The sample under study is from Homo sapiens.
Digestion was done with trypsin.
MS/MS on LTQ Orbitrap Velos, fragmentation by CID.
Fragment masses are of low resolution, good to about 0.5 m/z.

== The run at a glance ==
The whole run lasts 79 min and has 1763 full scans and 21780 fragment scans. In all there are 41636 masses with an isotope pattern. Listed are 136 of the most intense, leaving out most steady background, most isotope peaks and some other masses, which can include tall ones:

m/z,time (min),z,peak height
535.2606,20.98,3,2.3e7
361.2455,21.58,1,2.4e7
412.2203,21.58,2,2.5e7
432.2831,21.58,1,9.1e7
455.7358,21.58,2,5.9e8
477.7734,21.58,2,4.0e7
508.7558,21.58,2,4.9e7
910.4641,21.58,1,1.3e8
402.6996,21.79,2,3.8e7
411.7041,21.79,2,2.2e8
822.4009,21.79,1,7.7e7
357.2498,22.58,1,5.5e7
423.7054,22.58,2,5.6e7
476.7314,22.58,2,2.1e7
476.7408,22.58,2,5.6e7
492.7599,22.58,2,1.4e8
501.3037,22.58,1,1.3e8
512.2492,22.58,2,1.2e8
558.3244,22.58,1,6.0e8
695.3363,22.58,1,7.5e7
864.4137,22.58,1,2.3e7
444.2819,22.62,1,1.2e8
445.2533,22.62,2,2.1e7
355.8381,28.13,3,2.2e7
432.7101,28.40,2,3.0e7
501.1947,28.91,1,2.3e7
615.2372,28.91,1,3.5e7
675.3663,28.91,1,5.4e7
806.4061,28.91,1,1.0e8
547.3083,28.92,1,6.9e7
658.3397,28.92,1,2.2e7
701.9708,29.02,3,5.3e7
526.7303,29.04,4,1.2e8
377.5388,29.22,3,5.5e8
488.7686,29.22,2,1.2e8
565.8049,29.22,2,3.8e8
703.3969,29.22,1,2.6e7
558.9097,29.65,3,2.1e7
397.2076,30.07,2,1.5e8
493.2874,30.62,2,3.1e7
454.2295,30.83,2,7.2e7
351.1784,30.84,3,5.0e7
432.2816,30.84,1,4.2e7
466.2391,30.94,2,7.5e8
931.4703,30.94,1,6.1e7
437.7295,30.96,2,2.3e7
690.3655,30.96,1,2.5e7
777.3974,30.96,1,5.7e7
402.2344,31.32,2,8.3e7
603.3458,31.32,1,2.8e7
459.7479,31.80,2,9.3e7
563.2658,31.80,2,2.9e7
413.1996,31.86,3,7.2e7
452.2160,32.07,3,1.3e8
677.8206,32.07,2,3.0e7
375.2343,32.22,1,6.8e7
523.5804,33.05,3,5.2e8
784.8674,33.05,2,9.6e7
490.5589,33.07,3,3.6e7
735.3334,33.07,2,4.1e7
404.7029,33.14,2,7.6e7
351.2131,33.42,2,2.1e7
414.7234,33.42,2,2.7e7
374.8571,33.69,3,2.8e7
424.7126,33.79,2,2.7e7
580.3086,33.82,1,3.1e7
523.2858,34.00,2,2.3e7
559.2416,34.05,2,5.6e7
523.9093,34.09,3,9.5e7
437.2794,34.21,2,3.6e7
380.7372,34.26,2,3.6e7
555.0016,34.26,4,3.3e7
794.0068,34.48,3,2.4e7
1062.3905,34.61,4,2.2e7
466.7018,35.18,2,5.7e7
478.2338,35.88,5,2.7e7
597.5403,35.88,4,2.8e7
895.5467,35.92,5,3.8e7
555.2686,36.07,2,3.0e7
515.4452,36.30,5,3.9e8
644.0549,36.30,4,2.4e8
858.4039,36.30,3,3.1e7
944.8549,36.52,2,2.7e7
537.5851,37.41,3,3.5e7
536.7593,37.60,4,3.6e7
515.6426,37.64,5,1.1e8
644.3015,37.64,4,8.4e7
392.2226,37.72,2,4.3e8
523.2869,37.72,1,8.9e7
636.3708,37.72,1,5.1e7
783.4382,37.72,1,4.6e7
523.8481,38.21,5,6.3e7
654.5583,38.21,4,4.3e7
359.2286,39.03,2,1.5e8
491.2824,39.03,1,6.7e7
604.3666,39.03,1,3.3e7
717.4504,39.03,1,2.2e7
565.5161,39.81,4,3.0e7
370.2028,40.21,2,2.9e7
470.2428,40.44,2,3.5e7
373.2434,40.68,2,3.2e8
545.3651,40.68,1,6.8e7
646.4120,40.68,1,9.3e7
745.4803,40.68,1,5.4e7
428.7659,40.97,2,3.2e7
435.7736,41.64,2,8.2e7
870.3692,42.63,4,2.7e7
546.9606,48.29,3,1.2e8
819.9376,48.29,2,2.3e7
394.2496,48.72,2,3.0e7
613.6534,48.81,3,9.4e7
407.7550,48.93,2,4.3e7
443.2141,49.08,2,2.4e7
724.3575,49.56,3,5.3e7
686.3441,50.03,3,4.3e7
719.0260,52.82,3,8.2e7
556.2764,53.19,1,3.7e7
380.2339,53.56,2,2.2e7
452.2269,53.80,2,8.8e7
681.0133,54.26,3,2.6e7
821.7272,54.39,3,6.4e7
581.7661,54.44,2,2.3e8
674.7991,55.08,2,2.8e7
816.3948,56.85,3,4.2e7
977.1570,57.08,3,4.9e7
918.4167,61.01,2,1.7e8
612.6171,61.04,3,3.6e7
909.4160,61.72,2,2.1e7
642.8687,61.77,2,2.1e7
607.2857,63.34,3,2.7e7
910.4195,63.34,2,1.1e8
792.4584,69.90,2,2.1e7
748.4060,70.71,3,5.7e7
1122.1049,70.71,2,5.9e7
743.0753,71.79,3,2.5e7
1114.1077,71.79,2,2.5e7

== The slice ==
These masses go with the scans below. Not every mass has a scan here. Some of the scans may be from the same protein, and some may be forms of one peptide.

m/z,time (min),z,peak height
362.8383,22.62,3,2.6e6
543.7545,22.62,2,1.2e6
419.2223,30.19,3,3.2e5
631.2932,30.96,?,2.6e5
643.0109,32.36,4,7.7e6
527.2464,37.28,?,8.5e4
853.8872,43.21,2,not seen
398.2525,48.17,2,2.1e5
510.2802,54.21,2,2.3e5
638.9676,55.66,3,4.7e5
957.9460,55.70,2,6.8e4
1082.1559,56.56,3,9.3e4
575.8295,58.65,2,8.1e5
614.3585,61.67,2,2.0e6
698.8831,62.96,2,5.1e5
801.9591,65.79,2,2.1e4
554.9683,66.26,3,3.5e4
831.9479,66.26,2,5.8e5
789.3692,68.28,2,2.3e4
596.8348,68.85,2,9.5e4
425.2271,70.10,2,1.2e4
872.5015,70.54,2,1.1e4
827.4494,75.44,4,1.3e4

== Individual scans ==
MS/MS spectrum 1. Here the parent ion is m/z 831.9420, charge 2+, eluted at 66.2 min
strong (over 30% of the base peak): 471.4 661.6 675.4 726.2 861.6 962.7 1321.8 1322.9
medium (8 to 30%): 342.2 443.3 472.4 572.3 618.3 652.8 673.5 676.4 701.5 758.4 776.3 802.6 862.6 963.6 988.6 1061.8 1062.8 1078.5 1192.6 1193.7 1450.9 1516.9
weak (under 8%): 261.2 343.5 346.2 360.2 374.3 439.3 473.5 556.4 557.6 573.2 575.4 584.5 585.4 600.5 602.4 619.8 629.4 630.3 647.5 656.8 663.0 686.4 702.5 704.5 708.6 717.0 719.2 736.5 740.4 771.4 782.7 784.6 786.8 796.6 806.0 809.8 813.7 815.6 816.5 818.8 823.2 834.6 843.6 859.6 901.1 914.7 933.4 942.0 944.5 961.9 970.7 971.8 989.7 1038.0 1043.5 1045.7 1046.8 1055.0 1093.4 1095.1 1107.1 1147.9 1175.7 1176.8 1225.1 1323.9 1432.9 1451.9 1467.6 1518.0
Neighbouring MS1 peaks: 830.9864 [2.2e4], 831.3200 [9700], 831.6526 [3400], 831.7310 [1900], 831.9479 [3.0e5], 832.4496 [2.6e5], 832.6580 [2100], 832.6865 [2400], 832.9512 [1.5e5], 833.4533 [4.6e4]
Ranked matches:
  IVEPYVTWGFPNLK [confident, 99%]
Peak annotations:
y3 374.3
y4 471.4
y5 618.3
y6 675.4
y7 861.6
y8 962.7
y9 1061.8
y11 1321.8
y11++ 661.6
y12 1450.9
y12++ 726.2
b3 342.2
b4 439.3
b5 602.4
b6 701.5
b7 802.6
b8 988.6
b9 1045.7
b10 1192.6
b13 1516.9
y5-H2O 600.5
y12-H2O 1432.9
b5-H2O 584.5
b7-H2O 784.6
b8-H2O 970.7
a6 673.5
y4 M+1 472.4
y6 M+1 676.4
b6 M+1 702.5
y7 M+1 862.6
y8 M+1 963.6
b8 M+1 989.7
y9 M+1 1062.8
b10 M+1 1193.7
y11 M+1 1322.9
y12 M+1 1451.9
b13 M+1 1518.0

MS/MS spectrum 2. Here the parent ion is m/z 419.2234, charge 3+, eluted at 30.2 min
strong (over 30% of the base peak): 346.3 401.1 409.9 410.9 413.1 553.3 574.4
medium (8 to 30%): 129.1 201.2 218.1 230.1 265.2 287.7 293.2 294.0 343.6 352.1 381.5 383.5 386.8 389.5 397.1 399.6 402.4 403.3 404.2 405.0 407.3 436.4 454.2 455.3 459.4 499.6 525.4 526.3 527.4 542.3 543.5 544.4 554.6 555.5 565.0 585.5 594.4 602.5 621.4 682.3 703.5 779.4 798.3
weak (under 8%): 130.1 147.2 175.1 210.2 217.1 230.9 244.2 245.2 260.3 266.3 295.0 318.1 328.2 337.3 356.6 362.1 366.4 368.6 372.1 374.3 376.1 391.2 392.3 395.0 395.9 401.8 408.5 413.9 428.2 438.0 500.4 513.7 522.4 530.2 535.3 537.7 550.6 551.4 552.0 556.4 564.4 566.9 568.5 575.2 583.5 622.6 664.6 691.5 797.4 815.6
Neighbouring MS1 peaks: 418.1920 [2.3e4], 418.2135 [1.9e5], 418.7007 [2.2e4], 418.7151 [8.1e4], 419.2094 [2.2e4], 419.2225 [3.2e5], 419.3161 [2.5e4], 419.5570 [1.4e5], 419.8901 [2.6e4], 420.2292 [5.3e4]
Ranked matches:
  EYYEVIIQAK [fairly confident, 95%]
Peak annotations:
y1 147.2
y2 218.1
y3 346.3
y4 459.4
y7++ 401.1
b2 293.2
b4 585.5
b6 797.4
b6++ 399.6
y2-NH3 201.2
a2 265.2

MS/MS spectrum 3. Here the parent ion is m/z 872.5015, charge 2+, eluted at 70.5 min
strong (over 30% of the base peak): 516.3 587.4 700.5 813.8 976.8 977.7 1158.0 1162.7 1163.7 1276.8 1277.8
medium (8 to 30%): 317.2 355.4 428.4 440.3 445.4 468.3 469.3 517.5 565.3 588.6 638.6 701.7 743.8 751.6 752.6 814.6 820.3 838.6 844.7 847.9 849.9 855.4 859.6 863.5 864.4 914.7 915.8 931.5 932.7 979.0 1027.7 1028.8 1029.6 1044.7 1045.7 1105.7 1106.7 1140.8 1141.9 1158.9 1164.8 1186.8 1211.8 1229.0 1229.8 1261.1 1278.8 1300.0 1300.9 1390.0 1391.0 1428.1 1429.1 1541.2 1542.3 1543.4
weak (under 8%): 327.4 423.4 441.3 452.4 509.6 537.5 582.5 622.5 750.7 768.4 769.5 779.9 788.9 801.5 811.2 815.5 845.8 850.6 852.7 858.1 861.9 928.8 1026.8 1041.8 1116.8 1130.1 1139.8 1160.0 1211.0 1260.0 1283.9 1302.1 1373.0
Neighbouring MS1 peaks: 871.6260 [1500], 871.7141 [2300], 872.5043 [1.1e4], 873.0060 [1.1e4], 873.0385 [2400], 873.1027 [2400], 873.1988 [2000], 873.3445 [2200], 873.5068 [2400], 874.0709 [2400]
Ranked matches:
  GLALLNGEYLLAAQLGK [confident, 99%]
Peak annotations:
y3 317.2
y4 445.4
y5 516.3
y6 587.4
y7 700.5
y8 813.8
y9 976.8
y10 1105.7
y11 1162.7
y12 1276.8
y13 1390.0
b4 355.4
b5 468.3
b6 582.5
b8 768.4
b9 931.5
b10 1044.7
b11 1158.0
b12 1229.0
b13 1300.0
b14 1428.1
y4-NH3 428.4
y12-NH3 1260.0
b6-NH3 565.3
b7-NH3 622.5
b8-H2O 750.7
b8-NH3 751.6
b10-H2O 1026.8
b10-NH3 1027.7
b11-H2O 1139.8
b11-NH3 1140.8
b12-H2O 1211.0
b12-NH3 1211.8
a4 327.4
parent-H2O++ 863.5
y5 M+1 517.5
y6 M+1 588.6
b8-NH3 M+1 752.6
y8 M+1 814.6
b9 M+1 932.7
y9 M+1 977.7
b10-NH3 M+1 1028.8
b10 M+1 1045.7
b11-NH3 M+1 1141.9
b11 M+1 1158.9
y11 M+1 1163.7
b12 M+1 1229.8
y12 M+1 1277.8
y13 M+1 1391.0

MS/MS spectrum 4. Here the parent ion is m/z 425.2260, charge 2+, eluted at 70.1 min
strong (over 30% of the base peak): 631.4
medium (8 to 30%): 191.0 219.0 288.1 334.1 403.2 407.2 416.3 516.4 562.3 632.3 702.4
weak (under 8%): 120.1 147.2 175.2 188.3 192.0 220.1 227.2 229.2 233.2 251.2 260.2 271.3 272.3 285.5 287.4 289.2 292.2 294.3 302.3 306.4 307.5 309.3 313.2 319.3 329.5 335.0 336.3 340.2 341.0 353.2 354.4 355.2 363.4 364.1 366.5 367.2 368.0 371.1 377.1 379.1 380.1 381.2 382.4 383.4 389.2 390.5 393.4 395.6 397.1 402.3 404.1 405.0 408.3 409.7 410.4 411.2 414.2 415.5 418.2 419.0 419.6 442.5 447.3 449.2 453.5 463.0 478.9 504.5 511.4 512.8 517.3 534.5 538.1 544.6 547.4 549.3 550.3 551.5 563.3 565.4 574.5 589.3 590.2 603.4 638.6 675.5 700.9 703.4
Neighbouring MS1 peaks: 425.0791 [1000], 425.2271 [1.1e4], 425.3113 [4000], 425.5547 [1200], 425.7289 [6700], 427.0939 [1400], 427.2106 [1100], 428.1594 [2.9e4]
Ranked matches:
  FADLDLR [confident, 99%]
Peak annotations:
y1 175.2
y2 288.1
y3 403.2
y4 516.4
y5 631.4
y6 702.4
b2 219.0
b3 334.1
b5 562.3
a2 191.0
parent-H2O++ 416.3
y3 M+1 404.1
b5 M+1 563.3
y5 M+1 632.3
y6 M+1 703.4

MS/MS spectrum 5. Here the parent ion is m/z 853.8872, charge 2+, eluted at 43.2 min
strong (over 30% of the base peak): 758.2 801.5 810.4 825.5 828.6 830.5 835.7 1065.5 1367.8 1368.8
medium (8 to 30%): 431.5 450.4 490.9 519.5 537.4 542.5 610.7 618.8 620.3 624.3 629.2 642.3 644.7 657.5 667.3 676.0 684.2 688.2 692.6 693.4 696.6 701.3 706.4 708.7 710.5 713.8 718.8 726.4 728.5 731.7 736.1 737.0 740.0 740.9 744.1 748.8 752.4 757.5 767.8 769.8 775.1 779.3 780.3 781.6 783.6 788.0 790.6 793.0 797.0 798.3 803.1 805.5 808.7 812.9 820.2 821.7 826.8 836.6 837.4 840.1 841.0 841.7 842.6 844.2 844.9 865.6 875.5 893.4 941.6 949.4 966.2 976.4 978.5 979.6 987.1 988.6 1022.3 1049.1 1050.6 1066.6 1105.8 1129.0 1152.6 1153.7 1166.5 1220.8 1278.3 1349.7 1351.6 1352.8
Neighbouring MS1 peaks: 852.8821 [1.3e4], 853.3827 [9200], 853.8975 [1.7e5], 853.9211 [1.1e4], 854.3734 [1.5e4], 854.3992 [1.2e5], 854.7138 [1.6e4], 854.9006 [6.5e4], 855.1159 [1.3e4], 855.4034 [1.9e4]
Ranked matches:
  LLEGEDAHLSSSQFSS [confident, 99%]
Peak annotations:
y6 642.3
y8 842.6
y10 1050.6
y13 1351.6
b5 542.5
b6 657.5
b7 728.5
b9 978.5
b10 1065.5
b11 1152.6
b13 1367.8
b14++ 758.2
b15++ 801.5
y8-NH3 825.5
b7-H2O 710.5
b13-H2O 1349.7
parent-H2O++ 844.9
b10 M+1 1066.6
y13 M+1 1352.8
b13 M+1 1368.8

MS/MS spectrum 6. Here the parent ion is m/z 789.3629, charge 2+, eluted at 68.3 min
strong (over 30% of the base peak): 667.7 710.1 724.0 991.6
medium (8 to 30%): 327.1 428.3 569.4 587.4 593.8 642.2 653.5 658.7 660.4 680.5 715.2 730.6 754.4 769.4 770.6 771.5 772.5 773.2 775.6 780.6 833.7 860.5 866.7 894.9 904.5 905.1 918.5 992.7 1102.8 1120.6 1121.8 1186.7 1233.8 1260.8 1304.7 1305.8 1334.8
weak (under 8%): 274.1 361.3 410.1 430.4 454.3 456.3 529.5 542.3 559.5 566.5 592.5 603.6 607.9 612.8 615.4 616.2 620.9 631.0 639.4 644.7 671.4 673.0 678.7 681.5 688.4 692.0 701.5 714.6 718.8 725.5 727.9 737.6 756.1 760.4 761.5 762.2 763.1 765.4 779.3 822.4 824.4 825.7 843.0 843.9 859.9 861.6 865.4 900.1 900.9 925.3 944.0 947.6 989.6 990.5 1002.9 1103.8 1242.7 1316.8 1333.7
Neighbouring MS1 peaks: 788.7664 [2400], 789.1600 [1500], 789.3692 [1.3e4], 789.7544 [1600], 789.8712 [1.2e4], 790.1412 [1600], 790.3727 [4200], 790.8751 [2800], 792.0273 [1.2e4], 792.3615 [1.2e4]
Ranked matches:
  WSALESEDMHFIL [confident, 99%]
Peak annotations:
y4 529.5
y5 660.4
y6 775.6
y7 904.5
y8 991.6
y9 1120.6
y10 1233.8
y11 1304.7
b5 587.4
b8 918.5
b10 1186.7
b10++ 593.8
b11 1333.7
b11++ 667.7
b12++ 724.0
b5-H2O 569.4
a4 430.4
parent-H2O++ 780.6
y8 M+1 992.7
y9 M+1 1121.8
y11 M+1 1305.8

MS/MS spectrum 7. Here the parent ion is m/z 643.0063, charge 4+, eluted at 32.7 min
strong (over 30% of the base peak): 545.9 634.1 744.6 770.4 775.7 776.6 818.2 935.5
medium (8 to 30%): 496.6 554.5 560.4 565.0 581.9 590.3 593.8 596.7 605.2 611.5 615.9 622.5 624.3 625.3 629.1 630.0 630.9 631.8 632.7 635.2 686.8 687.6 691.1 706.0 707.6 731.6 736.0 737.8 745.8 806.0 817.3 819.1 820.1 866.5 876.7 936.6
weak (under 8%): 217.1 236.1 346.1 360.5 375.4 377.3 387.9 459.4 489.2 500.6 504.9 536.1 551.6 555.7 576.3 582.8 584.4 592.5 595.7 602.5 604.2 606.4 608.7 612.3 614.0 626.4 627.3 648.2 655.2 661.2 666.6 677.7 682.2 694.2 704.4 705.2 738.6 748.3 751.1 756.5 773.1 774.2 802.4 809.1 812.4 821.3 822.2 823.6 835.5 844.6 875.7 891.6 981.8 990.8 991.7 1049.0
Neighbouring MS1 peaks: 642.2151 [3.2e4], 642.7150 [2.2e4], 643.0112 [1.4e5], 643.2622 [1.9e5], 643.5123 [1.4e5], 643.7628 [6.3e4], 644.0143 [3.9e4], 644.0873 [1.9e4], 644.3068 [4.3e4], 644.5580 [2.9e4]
Ranked matches:
  EDDDGEIDDGEIDDDDLEEGEVK isolated at M+3 [doubtful, 30%]
  another sequence or form [leaning, 70%]
Peak annotations:
b6 661.2

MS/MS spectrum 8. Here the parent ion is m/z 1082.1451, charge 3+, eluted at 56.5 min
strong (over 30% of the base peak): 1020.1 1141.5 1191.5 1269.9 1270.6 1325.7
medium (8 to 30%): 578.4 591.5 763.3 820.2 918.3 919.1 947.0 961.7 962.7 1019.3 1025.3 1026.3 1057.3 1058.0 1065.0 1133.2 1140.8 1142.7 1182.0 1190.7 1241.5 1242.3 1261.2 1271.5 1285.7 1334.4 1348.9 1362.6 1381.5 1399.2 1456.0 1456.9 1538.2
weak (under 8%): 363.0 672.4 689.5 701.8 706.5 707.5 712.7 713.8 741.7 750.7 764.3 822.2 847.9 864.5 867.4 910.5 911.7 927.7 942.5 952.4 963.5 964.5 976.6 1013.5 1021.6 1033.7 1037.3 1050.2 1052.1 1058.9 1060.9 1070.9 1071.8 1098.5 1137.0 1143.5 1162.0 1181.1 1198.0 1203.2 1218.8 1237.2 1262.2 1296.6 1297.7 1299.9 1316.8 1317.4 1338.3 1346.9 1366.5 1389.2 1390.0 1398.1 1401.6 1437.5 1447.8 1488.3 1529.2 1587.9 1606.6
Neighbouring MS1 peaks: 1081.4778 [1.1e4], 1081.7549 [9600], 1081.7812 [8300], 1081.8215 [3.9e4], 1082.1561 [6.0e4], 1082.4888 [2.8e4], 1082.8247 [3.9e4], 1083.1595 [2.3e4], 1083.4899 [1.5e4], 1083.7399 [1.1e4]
Ranked matches:
  AVYDEQGTVDEDSPVLTQ(+0.98)DRDWEAYWR [leaning, 75%]
  AVYDEQ(+0.98)GTVDEDSPVLTQDRDWEAYWR [doubtful, 5%]
  another sequence or form [doubtful, 20%]
Peak annotations (top candidate):
y7 1025.3
y8++ 591.5
y9 1296.6
y14++ 918.3
y16++ 1019.3
y18++ 1141.5
y19++ 1191.5
y20++ 1241.5
y21++ 1269.9
y22++ 1334.4
y24++ 1456.0
b7 763.3
b8 864.5
b23++ 1325.7
b22++ or y21-H2O++ 1261.2
b7 M+1 764.3
y7 M+1 1026.3
y9 M+1 1297.7

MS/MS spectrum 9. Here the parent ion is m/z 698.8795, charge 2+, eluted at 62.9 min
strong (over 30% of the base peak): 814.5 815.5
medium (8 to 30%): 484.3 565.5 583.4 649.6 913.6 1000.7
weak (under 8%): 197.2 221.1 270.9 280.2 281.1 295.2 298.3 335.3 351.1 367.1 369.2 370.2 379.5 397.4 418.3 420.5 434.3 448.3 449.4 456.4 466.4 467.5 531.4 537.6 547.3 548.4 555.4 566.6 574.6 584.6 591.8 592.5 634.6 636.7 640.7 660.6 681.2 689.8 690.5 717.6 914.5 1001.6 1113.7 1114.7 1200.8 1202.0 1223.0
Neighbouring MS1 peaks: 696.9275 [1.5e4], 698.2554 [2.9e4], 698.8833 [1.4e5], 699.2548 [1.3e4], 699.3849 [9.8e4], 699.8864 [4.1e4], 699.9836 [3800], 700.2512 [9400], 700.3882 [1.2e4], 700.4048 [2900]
Ranked matches:
  VPSLSVPWLQDR [confident, 99%]
Peak annotations:
y3 418.3
y4 531.4
y5 717.6
y6 814.5
y7 913.6
y8 1000.7
y9 1113.7
y10 1200.8
y11++ 649.6
b5 484.3
b6 583.4
y7-H2O++ 448.3
b5-H2O 466.4
b6-H2O 565.5
a6 555.4
b5-H2O M+1 467.5
b6-H2O M+1 566.6
y6 M+1 815.5
y7 M+1 914.5
y8 M+1 1001.6
y9 M+1 1114.7
y10 M+1 1202.0

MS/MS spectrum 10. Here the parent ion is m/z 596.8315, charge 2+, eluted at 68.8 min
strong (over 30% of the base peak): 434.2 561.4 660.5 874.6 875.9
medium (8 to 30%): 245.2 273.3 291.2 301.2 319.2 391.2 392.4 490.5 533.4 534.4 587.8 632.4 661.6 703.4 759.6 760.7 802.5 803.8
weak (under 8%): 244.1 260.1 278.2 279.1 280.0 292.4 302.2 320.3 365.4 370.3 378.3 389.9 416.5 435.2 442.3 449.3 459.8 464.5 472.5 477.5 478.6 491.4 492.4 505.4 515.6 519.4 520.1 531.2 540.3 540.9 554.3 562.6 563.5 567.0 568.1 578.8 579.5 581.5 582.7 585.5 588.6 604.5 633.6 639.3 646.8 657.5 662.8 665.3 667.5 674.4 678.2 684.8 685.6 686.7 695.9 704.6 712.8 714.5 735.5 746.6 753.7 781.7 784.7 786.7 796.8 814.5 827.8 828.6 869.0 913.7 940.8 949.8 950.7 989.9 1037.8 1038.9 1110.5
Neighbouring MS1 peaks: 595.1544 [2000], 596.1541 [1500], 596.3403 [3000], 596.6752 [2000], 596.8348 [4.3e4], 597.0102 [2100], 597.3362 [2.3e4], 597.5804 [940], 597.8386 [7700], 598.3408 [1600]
Ranked matches:
  (+42.01)-LYDVVAVFPK [fairly confident, 85%]
  another sequence or form [doubtful, 15%]
Peak annotations:
y2 244.1
y3 391.2
y4 490.5
y5 561.4
y6 660.5
y7 759.6
y8 874.6
y9++ 519.4
b2 319.2
b3 434.2
b4 533.4
b5 632.4
b6 703.4
b7 802.5
b2-H2O 301.2
a2 291.2
a4 505.4
parent-H2O++ 587.8
y3 M+1 392.4
b3 M+1 435.2
y4 M+1 491.4
b4 M+1 534.4
y5 M+1 562.6
b5 M+1 633.6
y6 M+1 661.6
b6 M+1 704.6

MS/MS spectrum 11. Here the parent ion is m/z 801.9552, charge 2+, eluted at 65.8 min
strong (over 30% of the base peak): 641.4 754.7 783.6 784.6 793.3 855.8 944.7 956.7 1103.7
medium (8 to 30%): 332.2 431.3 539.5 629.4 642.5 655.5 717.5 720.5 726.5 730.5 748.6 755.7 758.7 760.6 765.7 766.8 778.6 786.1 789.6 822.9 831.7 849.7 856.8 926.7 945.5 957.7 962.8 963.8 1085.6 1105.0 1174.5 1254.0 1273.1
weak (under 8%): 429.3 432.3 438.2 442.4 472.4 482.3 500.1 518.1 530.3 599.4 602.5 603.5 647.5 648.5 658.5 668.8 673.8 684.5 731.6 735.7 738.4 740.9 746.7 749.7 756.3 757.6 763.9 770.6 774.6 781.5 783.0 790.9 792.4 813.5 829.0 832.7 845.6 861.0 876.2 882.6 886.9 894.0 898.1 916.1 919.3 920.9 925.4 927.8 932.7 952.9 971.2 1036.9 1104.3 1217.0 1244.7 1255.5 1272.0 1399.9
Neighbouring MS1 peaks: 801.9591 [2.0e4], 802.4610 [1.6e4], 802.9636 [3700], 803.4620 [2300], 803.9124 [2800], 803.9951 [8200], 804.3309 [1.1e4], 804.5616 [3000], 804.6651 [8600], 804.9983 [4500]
Ranked matches:
  AVSELFTTLPIVQGK [confident, 99%]
Peak annotations:
y3 332.2
y4 431.3
y6 641.4
y7 754.7
y8 855.8
y9 956.7
y10 1103.7
y11 1217.0
b6 647.5
b7 748.6
b8 849.7
b9 962.8
b12 1272.0
b13 1399.9
b5-H2O 482.3
b6-H2O 629.4
b7-H2O 730.5
b8-H2O 831.7
b9-H2O 944.7
b12-H2O 1254.0
a5 472.4
parent-H2O++ 793.3
y6 M+1 642.5
b7-H2O M+1 731.6
b7 M+1 749.7
y7 M+1 755.7
b8-H2O M+1 832.7
y8 M+1 856.8
y9 M+1 957.7
b9 M+1 963.8

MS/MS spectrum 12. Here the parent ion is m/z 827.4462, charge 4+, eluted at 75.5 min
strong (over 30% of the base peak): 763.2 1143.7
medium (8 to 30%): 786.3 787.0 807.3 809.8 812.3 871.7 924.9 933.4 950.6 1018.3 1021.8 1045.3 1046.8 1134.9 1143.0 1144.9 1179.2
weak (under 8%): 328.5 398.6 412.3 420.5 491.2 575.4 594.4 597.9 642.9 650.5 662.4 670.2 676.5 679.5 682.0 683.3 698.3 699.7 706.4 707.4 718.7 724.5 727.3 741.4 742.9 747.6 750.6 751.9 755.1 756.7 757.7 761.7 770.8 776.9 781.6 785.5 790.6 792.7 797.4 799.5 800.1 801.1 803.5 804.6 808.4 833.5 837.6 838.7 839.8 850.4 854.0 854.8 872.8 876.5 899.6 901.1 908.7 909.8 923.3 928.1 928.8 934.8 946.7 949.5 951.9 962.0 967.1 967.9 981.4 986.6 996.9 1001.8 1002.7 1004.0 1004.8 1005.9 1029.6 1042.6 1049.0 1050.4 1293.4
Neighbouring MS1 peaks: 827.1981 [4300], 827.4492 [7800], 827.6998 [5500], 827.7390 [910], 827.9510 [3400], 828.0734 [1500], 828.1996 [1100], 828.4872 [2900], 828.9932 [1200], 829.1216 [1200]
Ranked matches:
  GPVTNAAILLAPVSM(+15.99)LSSDFRPSLPLPHFN(+0.98)K [leaning, 75%]
  GPVTNAAILLAPVSM(+15.99)LSSDFRPSLPLPHFNK isolated at M+1 [doubtful, 5%]
  another sequence or form [doubtful, 20%]
Peak annotations (top candidate):
y20++ 1143.7
y20+++ 763.2
y21++ 1179.2
b8 724.5
b9 837.6
b10 950.6
b11 1021.8
y20-H2O++ 1134.9
b9 M+1 838.7

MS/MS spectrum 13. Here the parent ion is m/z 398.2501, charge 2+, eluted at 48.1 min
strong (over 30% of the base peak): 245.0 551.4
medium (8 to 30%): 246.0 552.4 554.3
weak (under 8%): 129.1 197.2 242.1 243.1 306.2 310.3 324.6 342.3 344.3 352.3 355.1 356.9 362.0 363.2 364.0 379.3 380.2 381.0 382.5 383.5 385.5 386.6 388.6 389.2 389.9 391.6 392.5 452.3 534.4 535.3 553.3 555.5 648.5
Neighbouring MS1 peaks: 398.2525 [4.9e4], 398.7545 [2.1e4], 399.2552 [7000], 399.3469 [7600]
Ranked matches:
  KIPLVPE [fairly confident, 95%]
Peak annotations:
y2 245.0
y3 344.3
y5 554.3
b2 242.1
b4 452.3
b5 551.4
b5-NH3 534.4
parent-H2O++ 389.2
b5-NH3 M+1 535.3
b5 M+1 552.4
y5 M+1 555.5

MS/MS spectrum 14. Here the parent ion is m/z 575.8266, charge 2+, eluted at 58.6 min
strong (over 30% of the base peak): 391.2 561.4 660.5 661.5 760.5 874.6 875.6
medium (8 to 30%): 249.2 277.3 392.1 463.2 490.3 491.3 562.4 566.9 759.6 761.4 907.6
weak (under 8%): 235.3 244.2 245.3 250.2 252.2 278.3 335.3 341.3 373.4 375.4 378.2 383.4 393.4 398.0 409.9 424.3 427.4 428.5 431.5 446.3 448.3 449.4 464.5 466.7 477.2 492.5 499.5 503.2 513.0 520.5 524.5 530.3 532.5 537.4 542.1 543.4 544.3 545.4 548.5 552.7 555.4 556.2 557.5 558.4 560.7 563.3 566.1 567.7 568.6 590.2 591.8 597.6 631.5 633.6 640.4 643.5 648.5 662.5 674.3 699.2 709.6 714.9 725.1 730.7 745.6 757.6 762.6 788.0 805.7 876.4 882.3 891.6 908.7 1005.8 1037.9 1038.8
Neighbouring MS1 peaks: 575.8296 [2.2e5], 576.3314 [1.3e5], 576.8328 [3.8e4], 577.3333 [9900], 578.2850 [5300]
Relative to scan 10, this peptide measures about 42.01 Da lighter. The peaks in common include that scan's y2, y3, y4, y5, y6, y7 and y8. Moved by the same mass: scan 10's b2 to 277.3, b4 to 491.3, b7 to 760.5.
Ranked matches:
  LYDVVAVFPK [confident, 99%]
Peak annotations:
y2 244.2
y3 391.2
y4 490.3
y5 561.4
y6 660.5
y7 759.6
y8 874.6
b2 277.3
b4 491.3
b7 760.5
b8 907.6
a2 249.2
a4 463.2
parent-H2O++ 566.9
b4 M+1 492.5
y5 M+1 562.4
b7 M+1 761.4
y8 M+1 875.6
b8 M+1 908.7

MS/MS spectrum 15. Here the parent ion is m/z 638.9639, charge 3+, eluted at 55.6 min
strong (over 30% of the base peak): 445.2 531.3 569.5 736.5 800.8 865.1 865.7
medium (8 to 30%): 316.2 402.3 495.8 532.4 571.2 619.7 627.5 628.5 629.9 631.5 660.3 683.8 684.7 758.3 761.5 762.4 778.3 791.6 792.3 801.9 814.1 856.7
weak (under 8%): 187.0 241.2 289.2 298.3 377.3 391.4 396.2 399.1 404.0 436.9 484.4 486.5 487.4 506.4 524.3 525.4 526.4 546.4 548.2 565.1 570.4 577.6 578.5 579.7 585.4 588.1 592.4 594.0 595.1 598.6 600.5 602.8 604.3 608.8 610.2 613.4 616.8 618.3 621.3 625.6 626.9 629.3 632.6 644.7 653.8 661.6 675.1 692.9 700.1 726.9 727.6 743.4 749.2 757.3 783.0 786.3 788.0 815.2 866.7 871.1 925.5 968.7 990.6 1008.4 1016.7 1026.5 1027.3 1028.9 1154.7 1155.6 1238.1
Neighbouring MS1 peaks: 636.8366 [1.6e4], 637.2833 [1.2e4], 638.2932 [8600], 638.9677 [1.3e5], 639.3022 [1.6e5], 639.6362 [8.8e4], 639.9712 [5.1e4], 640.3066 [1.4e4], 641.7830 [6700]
Ranked matches:
  DAEEWFFTKTEELNR [confident, 99%]
Peak annotations:
y2 289.2
y3 402.3
y4 531.3
y5 660.3
y6 761.5
y8 990.6
y8++ 495.8
y9++ 569.5
y12++ 800.8
y13++ 865.1
b2 187.0
b3 316.2
b5 631.5
b6 778.3
b7 925.5
b8 1026.5
b9 1154.7
b13++ 814.1
y6-H2O 743.4
y12-H2O++ 791.6
b11-H2O++ 683.8
b4 or y7++ 445.2
b10-H2O++ or b10-NH3++ 619.7
y4 M+1 532.4
b5 M+1 632.6
y6 M+1 762.4
b8 M+1 1027.3
b9 M+1 1155.6

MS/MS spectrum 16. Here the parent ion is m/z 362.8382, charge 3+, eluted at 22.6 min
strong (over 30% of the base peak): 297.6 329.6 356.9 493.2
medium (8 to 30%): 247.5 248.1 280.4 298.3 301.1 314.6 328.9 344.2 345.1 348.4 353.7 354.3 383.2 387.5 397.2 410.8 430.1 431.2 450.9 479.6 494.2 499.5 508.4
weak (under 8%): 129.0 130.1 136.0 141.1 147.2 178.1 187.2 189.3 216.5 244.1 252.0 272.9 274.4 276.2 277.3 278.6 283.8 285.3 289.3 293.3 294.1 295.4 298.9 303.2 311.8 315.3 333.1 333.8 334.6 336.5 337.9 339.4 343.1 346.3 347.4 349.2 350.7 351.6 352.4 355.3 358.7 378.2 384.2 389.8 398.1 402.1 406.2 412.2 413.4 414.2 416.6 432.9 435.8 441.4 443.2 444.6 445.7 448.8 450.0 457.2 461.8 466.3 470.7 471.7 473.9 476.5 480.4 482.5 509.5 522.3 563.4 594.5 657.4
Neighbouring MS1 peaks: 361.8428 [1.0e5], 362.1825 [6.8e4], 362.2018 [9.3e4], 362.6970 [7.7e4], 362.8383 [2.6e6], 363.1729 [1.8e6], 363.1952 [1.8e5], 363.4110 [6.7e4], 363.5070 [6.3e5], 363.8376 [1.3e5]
Ranked matches:
  EHPETSSATK [fairly confident, 95%]
Peak annotations:
y2 248.1
y4 406.2
y8++ 410.8
y9++ 479.6
y3-H2O 301.1
y5++ or b4++ 247.5
y6++ or b5++ 297.6
b4 or y5 493.2
parent-H2O+++ 356.9

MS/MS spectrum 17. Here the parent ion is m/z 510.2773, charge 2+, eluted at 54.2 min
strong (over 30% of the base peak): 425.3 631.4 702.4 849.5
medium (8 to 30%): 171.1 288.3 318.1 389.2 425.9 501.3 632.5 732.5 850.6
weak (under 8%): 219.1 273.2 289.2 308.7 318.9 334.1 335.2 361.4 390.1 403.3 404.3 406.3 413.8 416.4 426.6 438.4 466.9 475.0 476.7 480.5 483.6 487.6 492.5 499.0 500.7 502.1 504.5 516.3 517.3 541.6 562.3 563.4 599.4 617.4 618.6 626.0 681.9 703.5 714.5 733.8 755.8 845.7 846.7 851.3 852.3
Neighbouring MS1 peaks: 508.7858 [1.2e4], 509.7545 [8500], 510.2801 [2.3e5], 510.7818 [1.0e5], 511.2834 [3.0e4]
Relative to scan 4, the neutral mass is about 170.10 Da heavier. Shared peaks include that scan's y2, y3, y4, y5 and y6. Moved by the same mass: that scan's b2 to 389.2 (b4 here), b5 to 732.5 (b7 here).
Ranked matches:
  AVFADLDLR [confident, 99%]
Peak annotations:
y2 288.3
y3 403.3
y4 516.3
y5 631.4
y6 702.4
y7 849.5
y7++ 425.3
y8++ 475.0
b2 171.1
b3 318.1
b4 389.2
b6 617.4
b7 732.5
a4 361.4
parent-H2O++ 501.3
b4 M+1 390.1
y3 M+1 404.3
y4 M+1 517.3
y5 M+1 632.5
y6 M+1 703.5
y7 M+1 850.6

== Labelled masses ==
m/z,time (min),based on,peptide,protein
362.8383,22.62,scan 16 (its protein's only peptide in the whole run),EHPETSSATK,BCLAF3 (rests on one peptide)
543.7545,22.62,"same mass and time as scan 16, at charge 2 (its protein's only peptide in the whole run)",EHPETSSATK,BCLAF3 (rests on one peptide)
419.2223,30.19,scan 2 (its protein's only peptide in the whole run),EYYEVIIQAK,CDH20 (rests on one peptide)
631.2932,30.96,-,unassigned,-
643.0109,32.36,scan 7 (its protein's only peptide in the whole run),EDDDGEIDDGEIDDDDLEEGEVK isolated at M+3 (only a guess),"ZC3H18, if the peptide is right (rests on one peptide)"
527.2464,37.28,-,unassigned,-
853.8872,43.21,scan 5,LLEGEDAHLSSSQFSS,"KRT14 (or a close relative), a contaminant"
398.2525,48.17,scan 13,KIPLVPE,RPL7L1
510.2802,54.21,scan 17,AVFADLDLR,RPP30
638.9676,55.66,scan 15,DAEEWFFTKTEELNR,"KRT14 (or a close relative), a contaminant"
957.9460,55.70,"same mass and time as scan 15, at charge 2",DAEEWFFTKTEELNR,"KRT14 (or a close relative), a contaminant"
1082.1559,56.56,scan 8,AVYDEQGTVDEDSPVLTQ(+0.98)DRDWEAYWR (site uncertain),DNAJC9
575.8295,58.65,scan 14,LYDVVAVFPK,RPP30
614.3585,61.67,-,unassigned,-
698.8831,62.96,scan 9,VPSLSVPWLQDR,RPP38
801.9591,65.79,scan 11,AVSELFTTLPIVQGK,RPP30
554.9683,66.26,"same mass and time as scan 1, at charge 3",IVEPYVTWGFPNLK,RPL7L1
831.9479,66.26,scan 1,IVEPYVTWGFPNLK,RPL7L1
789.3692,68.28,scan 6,WSALESEDMHFIL,RPP38
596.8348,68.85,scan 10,(+42.01)-LYDVVAVFPK,RPP30
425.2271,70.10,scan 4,FADLDLR,RPP30
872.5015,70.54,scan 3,GLALLNGEYLLAAQLGK,WDR18
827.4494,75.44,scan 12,GPVTNAAILLAPVSM(+15.99)LSSDFRPSLPLPHFN(+0.98)K (uncertain),"WDR18, if the peptide is right"

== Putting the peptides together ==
- Scans 1 and 13: 2 peptides of Ribosomal protein uL30-like (RPL7L1, Q6DKI1). These scans cover residues 17-23 and 142-155 of its 255 residues.
- Scans 4, 10, 11, 14 and 17: 4 peptides of Ribonuclease P protein subunit p30 (RPP30, P78346). These scans cover residues 2-10, 53-67 and 99-108 of its 268 residues.
- Scans 5 and 15: 2 peptides of Keratin, type I cytoskeletal 14 (KRT14, P02533), a common contaminant. These scans cover residues 301-315 and 418-433 of its 472 residues.
- Scans 6 and 9: 2 peptides of Ribonuclease P protein subunit p38 (RPP38, P78345). These scans cover residues 33-45 and 200-211 of its 283 residues.